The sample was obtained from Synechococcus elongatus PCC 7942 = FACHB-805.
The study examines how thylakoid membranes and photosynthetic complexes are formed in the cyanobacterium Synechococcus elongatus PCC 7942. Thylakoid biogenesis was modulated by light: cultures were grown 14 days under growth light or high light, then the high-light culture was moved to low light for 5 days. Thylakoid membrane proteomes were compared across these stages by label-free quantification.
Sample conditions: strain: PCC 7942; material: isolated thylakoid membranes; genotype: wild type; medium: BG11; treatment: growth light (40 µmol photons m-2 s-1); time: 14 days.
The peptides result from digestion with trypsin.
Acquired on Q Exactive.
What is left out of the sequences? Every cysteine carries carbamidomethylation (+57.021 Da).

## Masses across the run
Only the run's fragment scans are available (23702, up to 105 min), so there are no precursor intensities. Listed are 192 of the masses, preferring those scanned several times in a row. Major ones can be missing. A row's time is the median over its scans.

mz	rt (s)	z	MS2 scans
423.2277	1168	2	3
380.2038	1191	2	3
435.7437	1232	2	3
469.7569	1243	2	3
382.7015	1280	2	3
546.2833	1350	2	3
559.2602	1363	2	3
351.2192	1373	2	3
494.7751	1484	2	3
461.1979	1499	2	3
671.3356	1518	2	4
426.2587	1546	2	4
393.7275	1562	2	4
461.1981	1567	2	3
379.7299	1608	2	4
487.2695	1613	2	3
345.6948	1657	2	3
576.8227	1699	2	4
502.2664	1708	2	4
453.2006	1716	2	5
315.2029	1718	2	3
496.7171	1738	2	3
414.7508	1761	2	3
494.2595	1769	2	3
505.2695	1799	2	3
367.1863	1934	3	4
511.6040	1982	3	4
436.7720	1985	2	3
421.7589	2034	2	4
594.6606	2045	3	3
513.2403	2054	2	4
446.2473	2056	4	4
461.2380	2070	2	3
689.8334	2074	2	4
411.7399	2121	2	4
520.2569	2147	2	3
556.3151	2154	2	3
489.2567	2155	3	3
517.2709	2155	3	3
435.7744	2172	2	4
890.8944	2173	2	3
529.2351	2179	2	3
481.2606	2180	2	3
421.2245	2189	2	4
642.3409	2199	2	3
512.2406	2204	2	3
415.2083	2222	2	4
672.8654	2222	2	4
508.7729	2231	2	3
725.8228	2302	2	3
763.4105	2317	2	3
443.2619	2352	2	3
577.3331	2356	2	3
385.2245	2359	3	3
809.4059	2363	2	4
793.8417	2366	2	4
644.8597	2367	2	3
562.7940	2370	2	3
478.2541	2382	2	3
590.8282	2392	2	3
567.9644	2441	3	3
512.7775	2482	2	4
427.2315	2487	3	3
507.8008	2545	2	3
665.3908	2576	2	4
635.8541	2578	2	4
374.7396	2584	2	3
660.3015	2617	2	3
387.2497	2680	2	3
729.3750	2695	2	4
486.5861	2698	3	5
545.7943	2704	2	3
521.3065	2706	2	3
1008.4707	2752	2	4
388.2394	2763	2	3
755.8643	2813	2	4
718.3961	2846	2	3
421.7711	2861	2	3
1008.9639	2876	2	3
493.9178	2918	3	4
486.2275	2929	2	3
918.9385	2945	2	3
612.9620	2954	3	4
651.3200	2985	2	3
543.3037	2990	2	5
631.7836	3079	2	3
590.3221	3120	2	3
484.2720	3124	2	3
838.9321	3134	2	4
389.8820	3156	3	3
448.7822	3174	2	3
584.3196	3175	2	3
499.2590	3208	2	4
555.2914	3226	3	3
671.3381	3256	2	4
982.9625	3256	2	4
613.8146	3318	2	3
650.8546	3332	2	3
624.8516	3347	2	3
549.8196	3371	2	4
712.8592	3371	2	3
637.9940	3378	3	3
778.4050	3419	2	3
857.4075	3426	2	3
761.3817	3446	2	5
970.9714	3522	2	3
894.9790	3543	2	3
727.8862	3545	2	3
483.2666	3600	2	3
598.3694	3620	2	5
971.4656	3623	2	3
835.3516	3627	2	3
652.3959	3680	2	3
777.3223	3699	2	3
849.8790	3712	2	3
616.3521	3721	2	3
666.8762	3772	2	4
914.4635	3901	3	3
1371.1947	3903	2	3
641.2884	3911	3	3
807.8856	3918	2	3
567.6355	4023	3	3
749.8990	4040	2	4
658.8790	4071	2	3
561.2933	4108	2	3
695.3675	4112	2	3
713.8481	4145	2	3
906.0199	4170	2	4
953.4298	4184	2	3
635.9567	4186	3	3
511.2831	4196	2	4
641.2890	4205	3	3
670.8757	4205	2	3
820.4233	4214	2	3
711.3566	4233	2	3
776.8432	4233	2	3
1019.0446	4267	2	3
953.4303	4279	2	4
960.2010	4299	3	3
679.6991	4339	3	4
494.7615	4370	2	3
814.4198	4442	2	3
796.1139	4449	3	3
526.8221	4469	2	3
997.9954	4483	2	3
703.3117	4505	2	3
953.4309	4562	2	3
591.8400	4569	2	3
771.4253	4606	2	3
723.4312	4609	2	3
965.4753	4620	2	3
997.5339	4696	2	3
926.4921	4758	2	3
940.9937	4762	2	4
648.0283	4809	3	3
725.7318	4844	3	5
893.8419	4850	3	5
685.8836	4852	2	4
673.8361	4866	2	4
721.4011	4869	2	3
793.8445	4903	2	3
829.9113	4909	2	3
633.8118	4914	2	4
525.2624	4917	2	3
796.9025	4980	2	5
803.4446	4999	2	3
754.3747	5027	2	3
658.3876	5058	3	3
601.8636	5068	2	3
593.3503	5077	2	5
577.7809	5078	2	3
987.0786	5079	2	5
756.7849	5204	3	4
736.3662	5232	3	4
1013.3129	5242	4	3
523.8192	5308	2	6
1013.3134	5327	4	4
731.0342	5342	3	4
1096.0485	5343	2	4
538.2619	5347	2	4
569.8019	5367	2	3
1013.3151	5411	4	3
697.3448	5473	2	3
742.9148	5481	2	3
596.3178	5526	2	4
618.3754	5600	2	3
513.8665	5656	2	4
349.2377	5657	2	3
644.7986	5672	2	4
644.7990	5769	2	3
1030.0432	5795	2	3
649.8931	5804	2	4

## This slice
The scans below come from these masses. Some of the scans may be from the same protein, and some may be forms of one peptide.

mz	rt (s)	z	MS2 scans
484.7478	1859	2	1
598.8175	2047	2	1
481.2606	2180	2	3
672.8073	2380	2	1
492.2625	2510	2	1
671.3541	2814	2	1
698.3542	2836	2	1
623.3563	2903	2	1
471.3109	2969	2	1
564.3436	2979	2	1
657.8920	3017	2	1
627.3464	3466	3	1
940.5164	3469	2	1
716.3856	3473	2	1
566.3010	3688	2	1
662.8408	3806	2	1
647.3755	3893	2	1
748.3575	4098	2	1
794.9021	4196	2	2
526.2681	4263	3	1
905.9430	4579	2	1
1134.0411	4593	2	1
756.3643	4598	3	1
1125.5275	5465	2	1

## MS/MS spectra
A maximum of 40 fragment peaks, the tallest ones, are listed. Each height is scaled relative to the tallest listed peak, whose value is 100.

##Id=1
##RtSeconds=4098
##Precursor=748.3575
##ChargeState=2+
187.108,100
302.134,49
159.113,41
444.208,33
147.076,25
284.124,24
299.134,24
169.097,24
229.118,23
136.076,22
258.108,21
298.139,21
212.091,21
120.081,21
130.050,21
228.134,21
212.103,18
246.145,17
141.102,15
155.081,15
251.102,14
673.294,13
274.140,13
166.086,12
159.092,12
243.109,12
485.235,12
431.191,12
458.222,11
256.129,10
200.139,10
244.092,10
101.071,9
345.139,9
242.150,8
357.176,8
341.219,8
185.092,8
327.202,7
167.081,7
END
Assignments: none made
Plausible peptides: no reliable match

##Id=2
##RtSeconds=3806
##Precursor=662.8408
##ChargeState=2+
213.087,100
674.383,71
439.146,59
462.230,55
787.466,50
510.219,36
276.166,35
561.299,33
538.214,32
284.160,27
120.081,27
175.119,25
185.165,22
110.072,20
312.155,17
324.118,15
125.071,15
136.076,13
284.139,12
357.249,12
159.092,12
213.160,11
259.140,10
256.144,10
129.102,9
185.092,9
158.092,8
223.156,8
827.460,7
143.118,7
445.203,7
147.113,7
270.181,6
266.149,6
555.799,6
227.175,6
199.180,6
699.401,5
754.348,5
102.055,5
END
Assignments: 175.119 = y1 +R, 276.166 = y2 +T, 462.230 = y4 +GE, 561.299 = y5 +V, 674.383 = y6 +L, 787.466 = y7 +I, 324.118 = b3 +[Gln->pyro-Glu]-QDP, 439.146 = b4 +D, 538.214 = b5 +V, 158.092 = y1-NH3, 259.140 = y2-NH3, 445.203 = y4-NH3, 510.219 = a5, 185.092 = int DP-CO, 185.165 = int VI-CO, 199.180 = int IL-CO, 213.087 = int DP, 213.160 = int VI, 227.175 = int IL, 270.181 = int LVG, 312.155 = int PDV, 102.055 = imm(E)
Plausible peptides:
  [Gln->pyro-Glu]-QDPDVILVGETR: almost certain, 99%
From: ATPase (Synpcc7942_2071, Q31LG8)

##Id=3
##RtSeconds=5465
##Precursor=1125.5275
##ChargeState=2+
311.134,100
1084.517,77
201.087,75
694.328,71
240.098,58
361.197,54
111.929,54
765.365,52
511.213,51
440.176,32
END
Assignments: 361.197 = y2 +WR, 694.328 = y5 +GFE, 765.365 = y6 +A, 1084.517 = y9 +FTA, 240.098 = b2 +[Gln->pyro-Glu]-QQ, 311.134 = b3 +A, 440.176 = b4 +E, 511.213 = b5 +A, 201.087 = int AE
Plausible peptides:
  [Gln->pyro-Glu]-QQAEAEGLDQIFTAAGFEWR: highly likely, 90%
From: 3-isopropylmalate dehydratase large subunit (leuC, Q31LZ1)

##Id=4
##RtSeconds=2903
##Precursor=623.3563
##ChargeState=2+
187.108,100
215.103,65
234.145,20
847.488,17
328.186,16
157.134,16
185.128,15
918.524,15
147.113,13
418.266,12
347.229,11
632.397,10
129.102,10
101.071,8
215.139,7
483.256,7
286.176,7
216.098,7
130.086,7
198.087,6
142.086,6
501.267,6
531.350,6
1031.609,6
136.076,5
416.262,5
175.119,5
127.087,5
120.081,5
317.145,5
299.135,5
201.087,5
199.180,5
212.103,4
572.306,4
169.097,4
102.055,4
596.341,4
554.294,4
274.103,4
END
Assignments: 147.113 = y1 +K, 234.145 = y2 +S, 347.229 = y3 +L, 418.266 = y4 +A, 531.350 = y5 +L, 632.397 = y6 +T, 847.488 = y8 +SQ, 918.524 = y9 +A, 1031.609 = y10 +L, 215.103 = b2 +DV, 328.186 = b3 +L, 129.102 = y1-H2O, 130.086 = y1-NH3, 187.108 = a2, 157.134 = int LA-CO, 185.128 = int LA, 198.087 = int SQ-H2O, 215.139 = int TL, 216.098 = int SQ, 286.176 = int TLA, 299.135 = int SQT-H2O, 317.145 = int SQT, 101.071 = imm(Q)
Plausible peptides:
  DVLASQTLALSK: almost certain, 99%
From: 3-isopropylmalate dehydratase large subunit (leuC, Q31LZ1)

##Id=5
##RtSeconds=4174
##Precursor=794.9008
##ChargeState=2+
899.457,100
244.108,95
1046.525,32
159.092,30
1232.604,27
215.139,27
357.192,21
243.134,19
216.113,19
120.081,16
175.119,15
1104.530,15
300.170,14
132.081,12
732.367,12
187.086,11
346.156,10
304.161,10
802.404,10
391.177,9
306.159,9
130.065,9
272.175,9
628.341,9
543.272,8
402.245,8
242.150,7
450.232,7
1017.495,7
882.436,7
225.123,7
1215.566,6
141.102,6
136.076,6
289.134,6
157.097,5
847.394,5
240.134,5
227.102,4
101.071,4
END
Assignments: 175.119 = y1 +R, 402.245 = y3 +LN, 628.341 = y5 +PE, 802.404 = y7 +SS, 899.457 = y8 +P, 450.232 = y8++, 1046.525 = y9 +F, 1232.604 = y10 +W, 244.108 = b2 +GW, 357.192 = b3 +I, 543.272 = b4 +W, 882.436 = y8-NH3, 216.113 = a2, 215.139 = int EL-CO, 225.123 = int EL-H2O, 227.102 = int PE, 243.134 = int EL, 272.175 = int WI-CO, 300.170 = int WI, 120.081 = imm(F), 159.092 = imm(W)
Plausible peptides:
  GWIWFPSSPELNR: almost certain, 99%
From: Telomere resolvase ResT/TelK catalytic domain-containing protein (sel0037, Q8GMQ5)

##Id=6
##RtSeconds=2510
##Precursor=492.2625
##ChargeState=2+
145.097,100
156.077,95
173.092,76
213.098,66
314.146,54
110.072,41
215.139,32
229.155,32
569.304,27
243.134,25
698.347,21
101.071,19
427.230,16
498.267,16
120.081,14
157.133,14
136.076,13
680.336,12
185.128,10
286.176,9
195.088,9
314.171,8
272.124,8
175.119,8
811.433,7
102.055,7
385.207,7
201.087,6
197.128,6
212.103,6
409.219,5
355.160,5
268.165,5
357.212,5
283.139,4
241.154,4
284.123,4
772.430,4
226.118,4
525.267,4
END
Assignments: 156.077 = y1 +H, 213.098 = y2 +G, 314.146 = y3 +T, 427.230 = y4 +L, 498.267 = y5 +A, 569.304 = y6 +A, 698.347 = y7 +E, 811.433 = y8 +I, 173.092 = b2 +TA, 286.176 = b3 +I, 195.088 = y2-H2O, 409.219 = y4-H2O, 680.336 = y7-H2O, 268.165 = b3-H2O, 145.097 = a2, 157.133 = int AI-CO, 185.128 = int AI, 197.128 = int LT-H2O, 201.087 = int EA, 215.139 = int LT, 243.134 = int IE, 272.124 = int EAA, 314.171 = int AIE, 357.212 = int AALT, 385.207 = int AIEA, 102.055 = imm(E), 110.072 = imm(H)
Plausible peptides:
  TAIEAALTGH: almost certain, 99%
From: ATPase (Synpcc7942_2071, Q31LG8)

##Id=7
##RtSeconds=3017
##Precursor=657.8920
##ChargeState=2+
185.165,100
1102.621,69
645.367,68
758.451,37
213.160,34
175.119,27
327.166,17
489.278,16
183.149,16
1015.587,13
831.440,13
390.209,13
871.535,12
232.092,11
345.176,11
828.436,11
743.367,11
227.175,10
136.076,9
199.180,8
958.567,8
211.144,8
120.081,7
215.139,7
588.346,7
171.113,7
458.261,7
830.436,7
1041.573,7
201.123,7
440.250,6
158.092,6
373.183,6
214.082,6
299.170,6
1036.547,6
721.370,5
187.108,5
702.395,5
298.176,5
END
Assignments: 175.119 = y1 +R, 390.209 = y3 +SQ, 489.278 = y4 +V, 588.346 = y5 +V, 645.367 = y6 +G, 758.451 = y7 +I, 871.535 = y8 +L, 958.567 = y9 +S, 1015.587 = y10 +G, 1102.621 = y11 +S, 213.160 = b2 +LV, 158.092 = y1-NH3, 373.183 = y3-NH3, 185.165 = a2, 171.113 = int IG, 187.108 = int VS, 199.180 = int LI-CO, 201.123 = int SL, 214.082 = int SGS-H2O, 227.175 = int LI, 232.092 = int SGS, 345.176 = int SGSL
Plausible peptides:
  LVSGSLIGVVSQR: almost certain, 99%
From: ATPase (Synpcc7942_2071, Q31LG8)

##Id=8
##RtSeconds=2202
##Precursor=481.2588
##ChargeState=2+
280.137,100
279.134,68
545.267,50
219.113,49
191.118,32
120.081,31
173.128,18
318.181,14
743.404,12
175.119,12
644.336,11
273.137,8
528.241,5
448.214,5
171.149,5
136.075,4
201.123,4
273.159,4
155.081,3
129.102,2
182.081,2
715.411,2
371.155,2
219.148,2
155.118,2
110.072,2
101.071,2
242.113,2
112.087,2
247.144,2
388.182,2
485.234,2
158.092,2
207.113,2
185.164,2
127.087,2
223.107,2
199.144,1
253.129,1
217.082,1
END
Assignments: 175.119 = y1 +R, 448.214 = y4 +GSE, 545.267 = y5 +P, 273.137 = y5++, 644.336 = y6 +V, 743.404 = y7 +V, 219.113 = b2 +AF, 318.181 = b3 +V, 158.092 = y1-NH3, 528.241 = y5-NH3, 191.118 = a2, 127.087 = int PG-CO, 155.081 = int PG, 171.149 = int VV-CO, 199.144 = int VV, 217.082 = int SE, 219.148 = int FV-CO, 242.113 = int PGS, 247.144 = int FV, 371.155 = int PGSE, 112.087 = imm(R-NH3), 120.081 = imm(F)
Plausible peptides:
  AFVVPGSER: almost certain, 99%
From: 3-isopropylmalate dehydratase large subunit (leuC, Q31LZ1)

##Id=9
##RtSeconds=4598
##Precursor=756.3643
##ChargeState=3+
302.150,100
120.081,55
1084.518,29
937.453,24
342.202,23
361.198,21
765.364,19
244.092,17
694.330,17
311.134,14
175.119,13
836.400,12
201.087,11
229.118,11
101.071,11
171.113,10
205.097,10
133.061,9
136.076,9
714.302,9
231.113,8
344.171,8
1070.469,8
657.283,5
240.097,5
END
Compared with scan 3, the neutral mass is about 17.03 Da heavier. The peaks in common include that scan's y2, y5, y6 and y9.
Assignments: 175.119 = y1 +R, 361.198 = y2 +W, 694.330 = y5 +GFE, 765.364 = y6 +A, 836.400 = y7 +A, 937.453 = y8 +T, 1084.518 = y9 +F, 657.283 = b6, 714.302 = b7 +G, 1070.469 = b10 +LDQ, 344.171 = y2-NH3, 240.097 = b2-NH3, 311.134 = b3-NH3, 101.071 = a1, 171.113 = int GL, 201.087 = int AE, 205.097 = int GF, 229.118 = int LD, 244.092 = int DQ, 120.081 = imm(F)
Plausible peptides:
  QQAEAEGLDQIFTAAGFEWR: almost certain, 99%
From: 3-isopropylmalate dehydratase large subunit (leuC, Q31LZ1)

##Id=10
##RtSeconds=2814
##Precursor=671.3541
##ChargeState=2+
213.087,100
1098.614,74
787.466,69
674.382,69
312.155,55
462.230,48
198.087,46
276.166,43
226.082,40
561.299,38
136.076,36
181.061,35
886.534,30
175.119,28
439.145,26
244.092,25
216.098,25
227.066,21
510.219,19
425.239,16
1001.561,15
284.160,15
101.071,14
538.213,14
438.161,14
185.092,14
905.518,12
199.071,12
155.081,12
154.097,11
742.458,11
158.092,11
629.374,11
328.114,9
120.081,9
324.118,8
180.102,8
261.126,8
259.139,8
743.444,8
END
Relative to scan 2, the neutral mass is about 17.03 Da heavier. The peaks in common include that scan's y1, y2, y4, y5, y6 and y7.
Assignments: 175.119 = y1 +R, 276.166 = y2 +T, 462.230 = y4 +GE, 561.299 = y5 +V, 674.382 = y6 +L, 787.466 = y7 +I, 886.534 = y8 +V, 1001.561 = y9 +D, 1098.614 = y10 +P, 244.092 = b2 +QD, 158.092 = y1-NH3, 259.139 = y2-NH3, 226.082 = b2-H2O, 227.066 = b2-NH3, 324.118 = b3-NH3, 438.161 = b4-H2O, 439.145 = b4-NH3, 538.213 = b5-NH3, 101.071 = a1, 216.098 = a2, 185.092 = int DP-CO, 213.087 = int DP, 312.155 = int PDV, 328.114 = int DPD, 425.239 = int PDVI
Plausible peptides:
  QDPDVILVGETR: almost certain, 99%
From: ATPase (Synpcc7942_2071, Q31LG8)

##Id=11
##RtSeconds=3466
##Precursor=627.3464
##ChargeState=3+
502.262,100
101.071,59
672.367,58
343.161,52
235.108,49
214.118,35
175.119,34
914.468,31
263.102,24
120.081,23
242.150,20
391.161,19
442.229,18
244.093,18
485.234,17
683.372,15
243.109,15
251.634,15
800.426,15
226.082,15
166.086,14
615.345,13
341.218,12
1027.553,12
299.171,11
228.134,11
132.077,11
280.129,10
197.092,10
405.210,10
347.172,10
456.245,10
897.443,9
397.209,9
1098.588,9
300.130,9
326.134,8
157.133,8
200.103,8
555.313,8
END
Assignments: 175.119 = y1 +R, 405.210 = y3 +TE, 502.262 = y4 +P, 251.634 = y4++, 615.345 = y5 +L, 672.367 = y6 +G, 800.426 = y7 +Q, 914.468 = y8 +N, 1027.553 = y9 +I, 1098.588 = y10 +A, 214.118 = b2 +VN, 343.161 = b3 +E, 442.229 = b4 +V, 555.313 = b5 +L, 683.372 = b6 +Q, 485.234 = y4-NH3, 299.171 = y5-H2O++, 897.443 = y8-NH3, 197.092 = b2-NH3, 326.134 = b3-NH3, 226.082 = int NE-H2O, 228.134 = int QV, 242.150 = int LQ, 243.109 = int NQ, 244.093 = int NE, 300.130 = int NQG, 341.218 = int VLQ, 456.245 = int NEVL, 101.071 = imm(Q)
Plausible peptides:
  VNEVLQVAINQGLPTER: almost certain, 99%
From: ATPase (Synpcc7942_2071, Q31LG8)

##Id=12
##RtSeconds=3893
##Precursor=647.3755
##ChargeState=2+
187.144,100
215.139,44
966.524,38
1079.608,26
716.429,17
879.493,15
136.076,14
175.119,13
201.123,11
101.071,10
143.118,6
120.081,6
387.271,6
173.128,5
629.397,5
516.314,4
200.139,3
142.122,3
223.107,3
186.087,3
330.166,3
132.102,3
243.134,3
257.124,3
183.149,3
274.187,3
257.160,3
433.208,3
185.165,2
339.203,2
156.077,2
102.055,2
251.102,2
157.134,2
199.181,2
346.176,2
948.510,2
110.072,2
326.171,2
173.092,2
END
Assignments: 175.119 = y1 +R, 274.187 = y2 +V, 387.271 = y3 +L, 516.314 = y4 +E, 629.397 = y5 +L, 716.429 = y6 +S, 879.493 = y7 +Y, 966.524 = y8 +S, 1079.608 = y9 +L, 215.139 = b2 +TL, 257.160 = y2-NH3, 948.510 = y8-H2O, 187.144 = a2, 173.128 = int LS-CO, 201.123 = int LS, 223.107 = int SY-CO, 243.134 = int LE, 251.102 = int SY, 330.166 = int SLE, 102.055 = imm(E), 136.076 = imm(Y)
Plausible peptides:
  TLLSYSLELVR: almost certain, 99%
From: ATPase (Synpcc7942_2071, Q31LG8)

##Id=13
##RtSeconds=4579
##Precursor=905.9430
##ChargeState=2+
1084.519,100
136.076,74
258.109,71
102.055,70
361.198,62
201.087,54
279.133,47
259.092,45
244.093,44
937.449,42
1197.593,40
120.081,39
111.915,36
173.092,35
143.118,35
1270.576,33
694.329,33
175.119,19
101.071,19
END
Compared with scan 9, the neutral mass is about 456.20 Da lighter. The peaks in common include that scan's y1, y2, y5, y8 and y9. Moved by the same mass: scan 9's b6 to 201.087 (b2 here), b7 to 258.109 (b3 here).
Assignments: 175.119 = y1 +R, 361.198 = y2 +W, 694.329 = y5 +GFE, 937.449 = y8 +TAA, 1084.519 = y9 +F, 1197.593 = y10 +I, 201.087 = b2 +AE, 258.109 = b3 +G, 173.092 = a2, 244.093 = int DQ, 101.071 = imm(Q), 102.055 = imm(E), 120.081 = imm(F)
Plausible peptides:
  AEGLDQIFTAAGFEWR: almost certain, 99%
From: 3-isopropylmalate dehydratase large subunit (leuC, Q31LZ1)

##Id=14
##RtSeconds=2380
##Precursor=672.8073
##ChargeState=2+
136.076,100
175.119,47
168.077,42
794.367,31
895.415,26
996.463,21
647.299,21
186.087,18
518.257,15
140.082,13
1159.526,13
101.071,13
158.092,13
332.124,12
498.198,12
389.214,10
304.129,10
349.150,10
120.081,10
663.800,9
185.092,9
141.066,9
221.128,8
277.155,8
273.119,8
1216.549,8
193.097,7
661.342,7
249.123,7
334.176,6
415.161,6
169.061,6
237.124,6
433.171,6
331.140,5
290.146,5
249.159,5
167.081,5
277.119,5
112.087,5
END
Assignments: 175.119 = y1 +R, 290.146 = y2 +D, 389.214 = y3 +V, 518.257 = y4 +E, 647.299 = y5 +E, 794.367 = y6 +F, 895.415 = y7 +T, 996.463 = y8 +T, 1159.526 = y9 +Y, 1216.549 = y10 +G, 186.087 = b2 +QG, 349.150 = b3 +Y, 273.119 = y2-NH3, 168.077 = b2-H2O, 169.061 = b2-NH3, 331.140 = b3-H2O, 332.124 = b3-NH3, 433.171 = b4-NH3, 101.071 = a1, 158.092 = a2, 663.800 = parent-H2O++, 221.128 = int TF-CO, 249.123 = int TF, 277.119 = int FE, 112.087 = imm(R-NH3), 120.081 = imm(F), 136.076 = imm(Y)
Plausible peptides:
  QGYTTFEEVDR: almost certain, 99%
From: ATPase (Synpcc7942_2071, Q31LG8)

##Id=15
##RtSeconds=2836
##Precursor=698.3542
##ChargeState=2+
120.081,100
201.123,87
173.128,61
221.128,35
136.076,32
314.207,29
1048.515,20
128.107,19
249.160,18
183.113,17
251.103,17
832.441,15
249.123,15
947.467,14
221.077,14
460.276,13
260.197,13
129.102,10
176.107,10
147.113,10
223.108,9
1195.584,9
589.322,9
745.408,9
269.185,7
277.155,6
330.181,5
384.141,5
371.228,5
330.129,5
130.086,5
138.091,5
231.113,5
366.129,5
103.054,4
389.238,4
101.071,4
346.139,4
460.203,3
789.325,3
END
Assignments: 147.113 = y1 +K, 260.197 = y2 +L, 389.238 = y3 +E, 460.276 = y4 +A, 589.322 = y5 +E, 745.408 = y7 +GV, 832.441 = y8 +S, 947.467 = y9 +D, 1048.515 = y10 +T, 1195.584 = y11 +F, 201.123 = b2 +VT, 129.102 = y1-H2O, 130.086 = y1-NH3, 371.228 = y3-H2O, 183.113 = b2-H2O, 330.181 = b3-H2O, 173.128 = a2, 221.128 = int TF-CO, 231.113 = int TF-H2O, 249.123 = int TF, 330.129 = int EAE, 120.081 = imm(F)
Plausible peptides:
  VTFTDSGVEAELK: almost certain, 99%
From: ATPase (Synpcc7942_2071, Q31LG8)

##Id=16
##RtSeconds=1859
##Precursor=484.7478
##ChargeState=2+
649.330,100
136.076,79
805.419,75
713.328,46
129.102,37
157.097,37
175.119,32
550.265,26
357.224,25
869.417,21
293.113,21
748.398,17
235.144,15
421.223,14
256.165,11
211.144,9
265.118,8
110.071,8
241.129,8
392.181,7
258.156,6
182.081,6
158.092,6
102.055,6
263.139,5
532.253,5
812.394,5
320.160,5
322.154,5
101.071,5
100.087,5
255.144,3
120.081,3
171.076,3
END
Assignments: 175.119 = y1 +R, 322.154 = y2 +M[Oxidation], 421.223 = y3 +V, 550.265 = y4 +E, 713.328 = y5 +Y, 812.394 = y6 +V, 869.417 = y7 +G, 157.097 = b2 +VG, 256.165 = b3 +V, 158.092 = y1-NH3, 258.156 = y2-CH4SO, 357.224 = y3-CH4SO, 532.253 = y4-H2O, 649.330 = y5-CH4SO, 748.398 = y6-CH4SO, 805.419 = y7-CH4SO, 129.102 = a2, 235.144 = int VY-CO, 263.139 = int VY, 265.118 = int YE-CO, 293.113 = int YE, 320.160 = int GVY, 392.181 = int VYE, 102.055 = imm(E), 136.076 = imm(Y)
Plausible peptides:
  VGVYEVM[Oxidation]R: almost certain, 99%
From: ATPase (Synpcc7942_2071, Q31LG8)

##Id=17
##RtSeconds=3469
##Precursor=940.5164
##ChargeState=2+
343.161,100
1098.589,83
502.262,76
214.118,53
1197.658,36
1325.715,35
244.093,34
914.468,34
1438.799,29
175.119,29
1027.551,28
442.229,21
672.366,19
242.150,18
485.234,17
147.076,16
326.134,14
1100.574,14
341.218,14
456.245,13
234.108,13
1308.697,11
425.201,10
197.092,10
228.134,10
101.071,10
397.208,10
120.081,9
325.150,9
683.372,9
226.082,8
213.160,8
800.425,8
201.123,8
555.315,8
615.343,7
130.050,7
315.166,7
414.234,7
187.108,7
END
Same neutral mass as scan 11, at another charge and at about the same time. The peaks in common include that scan's y1, y4, y5, y6, y7, y8, y9 and y10.
Assignments: 175.119 = y1 +R, 502.262 = y4 +PTE, 615.343 = y5 +L, 672.366 = y6 +G, 800.425 = y7 +Q, 914.468 = y8 +N, 1027.551 = y9 +I, 1098.589 = y10 +A, 1197.658 = y11 +V, 1325.715 = y12 +Q, 1438.799 = y13 +L, 214.118 = b2 +VN, 343.161 = b3 +E, 442.229 = b4 +V, 555.315 = b5 +L, 683.372 = b6 +Q, 485.234 = y4-NH3, 1308.697 = y12-NH3, 197.092 = b2-NH3, 325.150 = b3-H2O, 326.134 = b3-NH3, 425.201 = b4-NH3, 315.166 = a3, 414.234 = a4, 213.160 = int VL, 226.082 = int NE-H2O, 228.134 = int QV, 242.150 = int LQ, 244.093 = int NE, 341.218 = int VLQ, 456.245 = int NEVL, 101.071 = imm(Q)
Plausible peptides:
  VNEVLQVAINQGLPTER: almost certain, 99%
From: ATPase (Synpcc7942_2071, Q31LG8)

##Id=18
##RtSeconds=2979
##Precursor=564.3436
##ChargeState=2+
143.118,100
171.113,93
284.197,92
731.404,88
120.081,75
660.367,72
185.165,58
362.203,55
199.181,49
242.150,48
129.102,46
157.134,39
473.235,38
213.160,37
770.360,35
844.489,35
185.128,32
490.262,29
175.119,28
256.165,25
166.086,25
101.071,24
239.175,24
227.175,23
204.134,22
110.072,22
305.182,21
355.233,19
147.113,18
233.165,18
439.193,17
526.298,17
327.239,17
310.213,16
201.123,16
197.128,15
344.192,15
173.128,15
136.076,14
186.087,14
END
Assignments: 147.113 = y1 +K, 204.134 = y2 +G, 305.182 = y3 +T, 362.203 = y4 +G, 490.262 = y5 +Q, 660.367 = y7 +GI, 731.404 = y8 +A, 844.489 = y9 +L, 171.113 = b2 +GL, 284.197 = b3 +L, 129.102 = y1-H2O, 344.192 = y4-H2O, 473.235 = y5-NH3, 143.118 = a2, 157.134 = int LA-CO, 185.128 = int LA, 186.087 = int QG, 199.181 = int LL-CO, 227.175 = int LL, 242.150 = int IQ, 355.233 = int LLAG, 101.071 = imm(Q)
Plausible peptides:
  GLLLAGIQGTGK: almost certain, 99%
From: Uncharacterized AAA domain-containing protein ycf46 (Synpcc7942_1620, Q31MR9)

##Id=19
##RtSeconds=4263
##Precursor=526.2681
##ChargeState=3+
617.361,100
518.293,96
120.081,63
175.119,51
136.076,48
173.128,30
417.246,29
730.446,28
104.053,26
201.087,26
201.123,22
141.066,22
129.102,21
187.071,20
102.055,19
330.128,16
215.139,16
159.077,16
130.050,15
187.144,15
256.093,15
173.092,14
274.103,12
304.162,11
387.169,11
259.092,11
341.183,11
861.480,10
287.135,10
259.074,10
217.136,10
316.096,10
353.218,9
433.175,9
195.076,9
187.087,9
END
Assignments: 175.119 = y1 +R, 304.162 = y2 +E, 417.246 = y3 +L, 518.293 = y4 +T, 617.361 = y5 +V, 730.446 = y6 +I, 861.480 = y7 +M, 187.071 = b2 +AD, 274.103 = b3 +S, 287.135 = y2-NH3, 256.093 = b3-H2O, 159.077 = a2, 173.092 = int AE-CO, 173.128 = int SL-CO, 187.144 = int TL-CO, 201.087 = int AE, 201.123 = int SL, 215.139 = int TL, 259.092 = int EE, 330.128 = int AEE, 102.055 = imm(E), 104.053 = imm(M)
Plausible peptides:
  ADSLAEEMIVTLER: almost certain, 99%
From: 3-isopropylmalate dehydratase large subunit (leuC, Q31LZ1)

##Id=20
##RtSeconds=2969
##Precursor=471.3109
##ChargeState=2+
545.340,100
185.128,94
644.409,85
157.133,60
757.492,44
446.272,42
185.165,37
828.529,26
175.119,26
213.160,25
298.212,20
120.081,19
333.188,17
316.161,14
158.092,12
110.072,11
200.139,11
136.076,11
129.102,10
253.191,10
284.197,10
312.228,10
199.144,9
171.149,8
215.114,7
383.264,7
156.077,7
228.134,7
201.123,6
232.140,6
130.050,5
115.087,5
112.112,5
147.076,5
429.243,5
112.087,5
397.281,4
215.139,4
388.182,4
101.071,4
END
Assignments: 175.119 = y1 +R, 232.140 = y2 +G, 333.188 = y3 +T, 446.272 = y4 +L, 545.340 = y5 +V, 644.409 = y6 +V, 757.492 = y7 +I, 828.529 = y8 +A, 185.128 = b2 +IA, 298.212 = b3 +I, 397.281 = b4 +V, 158.092 = y1-NH3, 215.114 = y2-NH3, 316.161 = y3-NH3, 429.243 = y4-NH3, 157.133 = a2, 171.149 = int VV-CO, 185.165 = int IV-CO, 199.144 = int VV, 213.160 = int IV, 215.139 = int LT, 284.197 = int AIV, 312.228 = int IVV, 383.264 = int AIVV, 112.087 = imm(R-NH3)
Plausible peptides:
  IAIVVLTGR: almost certain, 99%
From: Telomere resolvase ResT/TelK catalytic domain-containing protein (sel0037, Q8GMQ5)

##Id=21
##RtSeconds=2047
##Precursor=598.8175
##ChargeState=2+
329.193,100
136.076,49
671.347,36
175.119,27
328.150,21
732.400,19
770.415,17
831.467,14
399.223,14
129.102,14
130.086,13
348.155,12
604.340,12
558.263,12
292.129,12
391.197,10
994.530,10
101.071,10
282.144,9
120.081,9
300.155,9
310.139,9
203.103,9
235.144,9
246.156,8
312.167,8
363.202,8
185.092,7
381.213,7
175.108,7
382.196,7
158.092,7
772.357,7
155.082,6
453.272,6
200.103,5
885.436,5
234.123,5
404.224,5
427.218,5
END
Assignments: 175.119 = y1 +R, 246.156 = y2 +A, 404.224 = y4 +GT, 604.340 = y6 +SL, 732.400 = y7 +Q, 831.467 = y8 +V, 994.530 = y9 +Y, 203.103 = b2 +TT, 158.092 = y1-NH3, 329.193 = y3-H2O, 185.092 = b2-H2O, 348.155 = b3-H2O, 175.108 = a2, 391.197 = int YVQ, 101.071 = imm(Q), 136.076 = imm(Y)
Plausible peptides:
  TTYVQSLGTAR: almost certain, 99%
From: Telomere resolvase ResT/TelK catalytic domain-containing protein (sel0037, Q8GMQ5)

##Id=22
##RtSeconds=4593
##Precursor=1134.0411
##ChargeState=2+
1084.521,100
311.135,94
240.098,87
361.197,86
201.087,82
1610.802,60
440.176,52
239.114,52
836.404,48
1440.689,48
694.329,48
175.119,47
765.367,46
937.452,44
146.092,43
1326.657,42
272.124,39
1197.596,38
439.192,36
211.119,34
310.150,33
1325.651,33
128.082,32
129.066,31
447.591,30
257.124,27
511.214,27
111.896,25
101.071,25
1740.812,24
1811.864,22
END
The same neutral mass as scan 9, at another charge and at about the same time. Shared peaks include that scan's y1, y2, y5, y6, y7, y8 and y9.
Assignments: 175.119 = y1 +R, 361.197 = y2 +W, 694.329 = y5 +GFE, 765.367 = y6 +A, 836.404 = y7 +A, 937.452 = y8 +T, 1084.521 = y9 +F, 1197.596 = y10 +I, 1325.651 = y11 +Q, 1440.689 = y12 +D, 1610.802 = y14 +GL, 257.124 = b2 +QQ, 239.114 = b2-H2O, 240.098 = b2-NH3, 310.150 = b3-H2O, 311.135 = b3-NH3, 439.192 = b4-H2O, 440.176 = b4-NH3, 511.214 = b5-NH3, 101.071 = a1, 129.066 = int AG, 201.087 = int AE, 272.124 = int AEA, 1326.657 = y11 13C
Plausible peptides:
  QQAEAEGLDQIFTAAGFEWR: almost certain, 99%
From: 3-isopropylmalate dehydratase large subunit (leuC, Q31LZ1)

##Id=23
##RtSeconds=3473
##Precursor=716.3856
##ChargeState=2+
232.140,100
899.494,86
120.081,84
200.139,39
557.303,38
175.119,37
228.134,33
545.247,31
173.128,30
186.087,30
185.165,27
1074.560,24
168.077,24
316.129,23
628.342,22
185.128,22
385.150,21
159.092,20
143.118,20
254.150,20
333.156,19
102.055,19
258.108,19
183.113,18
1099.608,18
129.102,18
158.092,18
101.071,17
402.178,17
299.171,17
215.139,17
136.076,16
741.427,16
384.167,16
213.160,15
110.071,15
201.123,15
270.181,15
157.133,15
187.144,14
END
Assignments: 175.119 = y1 +R, 232.140 = y2 +G, 557.303 = y5 +PID, 628.342 = y6 +A, 741.427 = y7 +L, 899.494 = y9 +GT, 1099.608 = y11 +SI, 186.087 = b2 +QG, 333.156 = b3 +F, 168.077 = b2-H2O, 316.129 = b3-NH3, 402.178 = b4-H2O, 101.071 = a1, 158.092 = a2, 157.133 = int LA-CO, 173.128 = int SI-CO, 183.113 = int SI-H2O, 185.128 = int LA, 187.144 = int TL-CO, 201.123 = int SI, 215.139 = int TL, 120.081 = imm(F)
Plausible peptides:
  QGFSIGTLAPIDGR: almost certain, 99%
From: Telomere resolvase ResT/TelK catalytic domain-containing protein (sel0037, Q8GMQ5)

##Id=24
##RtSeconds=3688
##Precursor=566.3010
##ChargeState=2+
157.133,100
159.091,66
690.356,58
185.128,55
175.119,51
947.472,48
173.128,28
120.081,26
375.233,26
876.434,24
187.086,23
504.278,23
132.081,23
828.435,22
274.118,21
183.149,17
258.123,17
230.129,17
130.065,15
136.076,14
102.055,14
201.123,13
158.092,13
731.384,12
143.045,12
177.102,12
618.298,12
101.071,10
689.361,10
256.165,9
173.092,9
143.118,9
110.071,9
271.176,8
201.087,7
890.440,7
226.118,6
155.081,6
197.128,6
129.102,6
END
Assignments: 175.119 = y1 +R, 375.233 = y3 +SL, 504.278 = y4 +E, 690.356 = y5 +W, 876.434 = y6 +W, 947.472 = y7 +A, 185.128 = b2 +AI, 256.165 = b3 +A, 158.092 = y1-NH3, 271.176 = y2-NH3, 157.133 = a2, 173.128 = int SL-CO, 201.123 = int SL, 230.129 = int AW-CO, 258.123 = int AW, 102.055 = imm(E), 159.091 = imm(W)
Plausible peptides:
  AIAWWESLR: almost certain, 99%
From: 3-isopropylmalate dehydratase large subunit (leuC, Q31LZ1)

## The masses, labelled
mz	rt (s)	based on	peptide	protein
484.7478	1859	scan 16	VGVYEVM[Oxidation]R	ATPase (Q31LG8)
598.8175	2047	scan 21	TTYVQSLGTAR	Telomere resolvase ResT/TelK catalytic domain-containing protein (Q8GMQ5)
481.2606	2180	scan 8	AFVVPGSER	leuC
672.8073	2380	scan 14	QGYTTFEEVDR	ATPase (Q31LG8)
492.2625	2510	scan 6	TAIEAALTGH	ATPase (Q31LG8)
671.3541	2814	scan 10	QDPDVILVGETR	ATPase (Q31LG8)
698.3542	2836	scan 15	VTFTDSGVEAELK	ATPase (Q31LG8)
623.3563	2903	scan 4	DVLASQTLALSK	leuC
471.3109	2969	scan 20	IAIVVLTGR	Telomere resolvase ResT/TelK catalytic domain-containing protein (Q8GMQ5)
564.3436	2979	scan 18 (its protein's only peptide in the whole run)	GLLLAGIQGTGK	Uncharacterized AAA domain-containing protein ycf46 (Q31MR9) (rests on one peptide)
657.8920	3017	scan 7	LVSGSLIGVVSQR	ATPase (Q31LG8)
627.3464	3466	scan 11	VNEVLQVAINQGLPTER	ATPase (Q31LG8)
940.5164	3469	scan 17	VNEVLQVAINQGLPTER	ATPase (Q31LG8)
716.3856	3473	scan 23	QGFSIGTLAPIDGR	Telomere resolvase ResT/TelK catalytic domain-containing protein (Q8GMQ5)
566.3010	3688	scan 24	AIAWWESLR	leuC
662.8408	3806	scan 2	[Gln->pyro-Glu]-QDPDVILVGETR	ATPase (Q31LG8)
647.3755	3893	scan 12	TLLSYSLELVR	ATPase (Q31LG8)
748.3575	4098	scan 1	no label	-
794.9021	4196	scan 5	GWIWFPSSPELNR	Telomere resolvase ResT/TelK catalytic domain-containing protein (Q8GMQ5)
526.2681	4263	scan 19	ADSLAEEMIVTLER	leuC
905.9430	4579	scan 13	AEGLDQIFTAAGFEWR	leuC
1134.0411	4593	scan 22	QQAEAEGLDQIFTAAGFEWR	leuC
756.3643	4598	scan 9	QQAEAEGLDQIFTAAGFEWR	leuC
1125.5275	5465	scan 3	[Gln->pyro-Glu]-QQAEAEGLDQIFTAAGFEWR	leuC

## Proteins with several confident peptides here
- Scans 2, 6, 7, 10, 11, 12, 14, 15, 16 and 17: 8 peptides of ATPase (Synpcc7942_2071, Q31LG8). These scans cover residues 429-440, 447-456, 483-495, 563-587 and 599-633 of its 666 residues.
- Scans 3, 4, 8, 9, 13, 19, 22 and 24: 6 peptides of 3-isopropylmalate dehydratase large subunit (leuC, Q31LZ1). These scans cover residues 76-89, 152-163, 259-267, 373-381 and 384-403 of its 468 residues.
- Scans 5, 20, 21 and 23: 4 peptides of Telomere resolvase ResT/TelK catalytic domain-containing protein (sel0037, Q8GMQ5). These scans cover residues 76-88, 115-125, 216-224 and 323-336 of its 402 residues.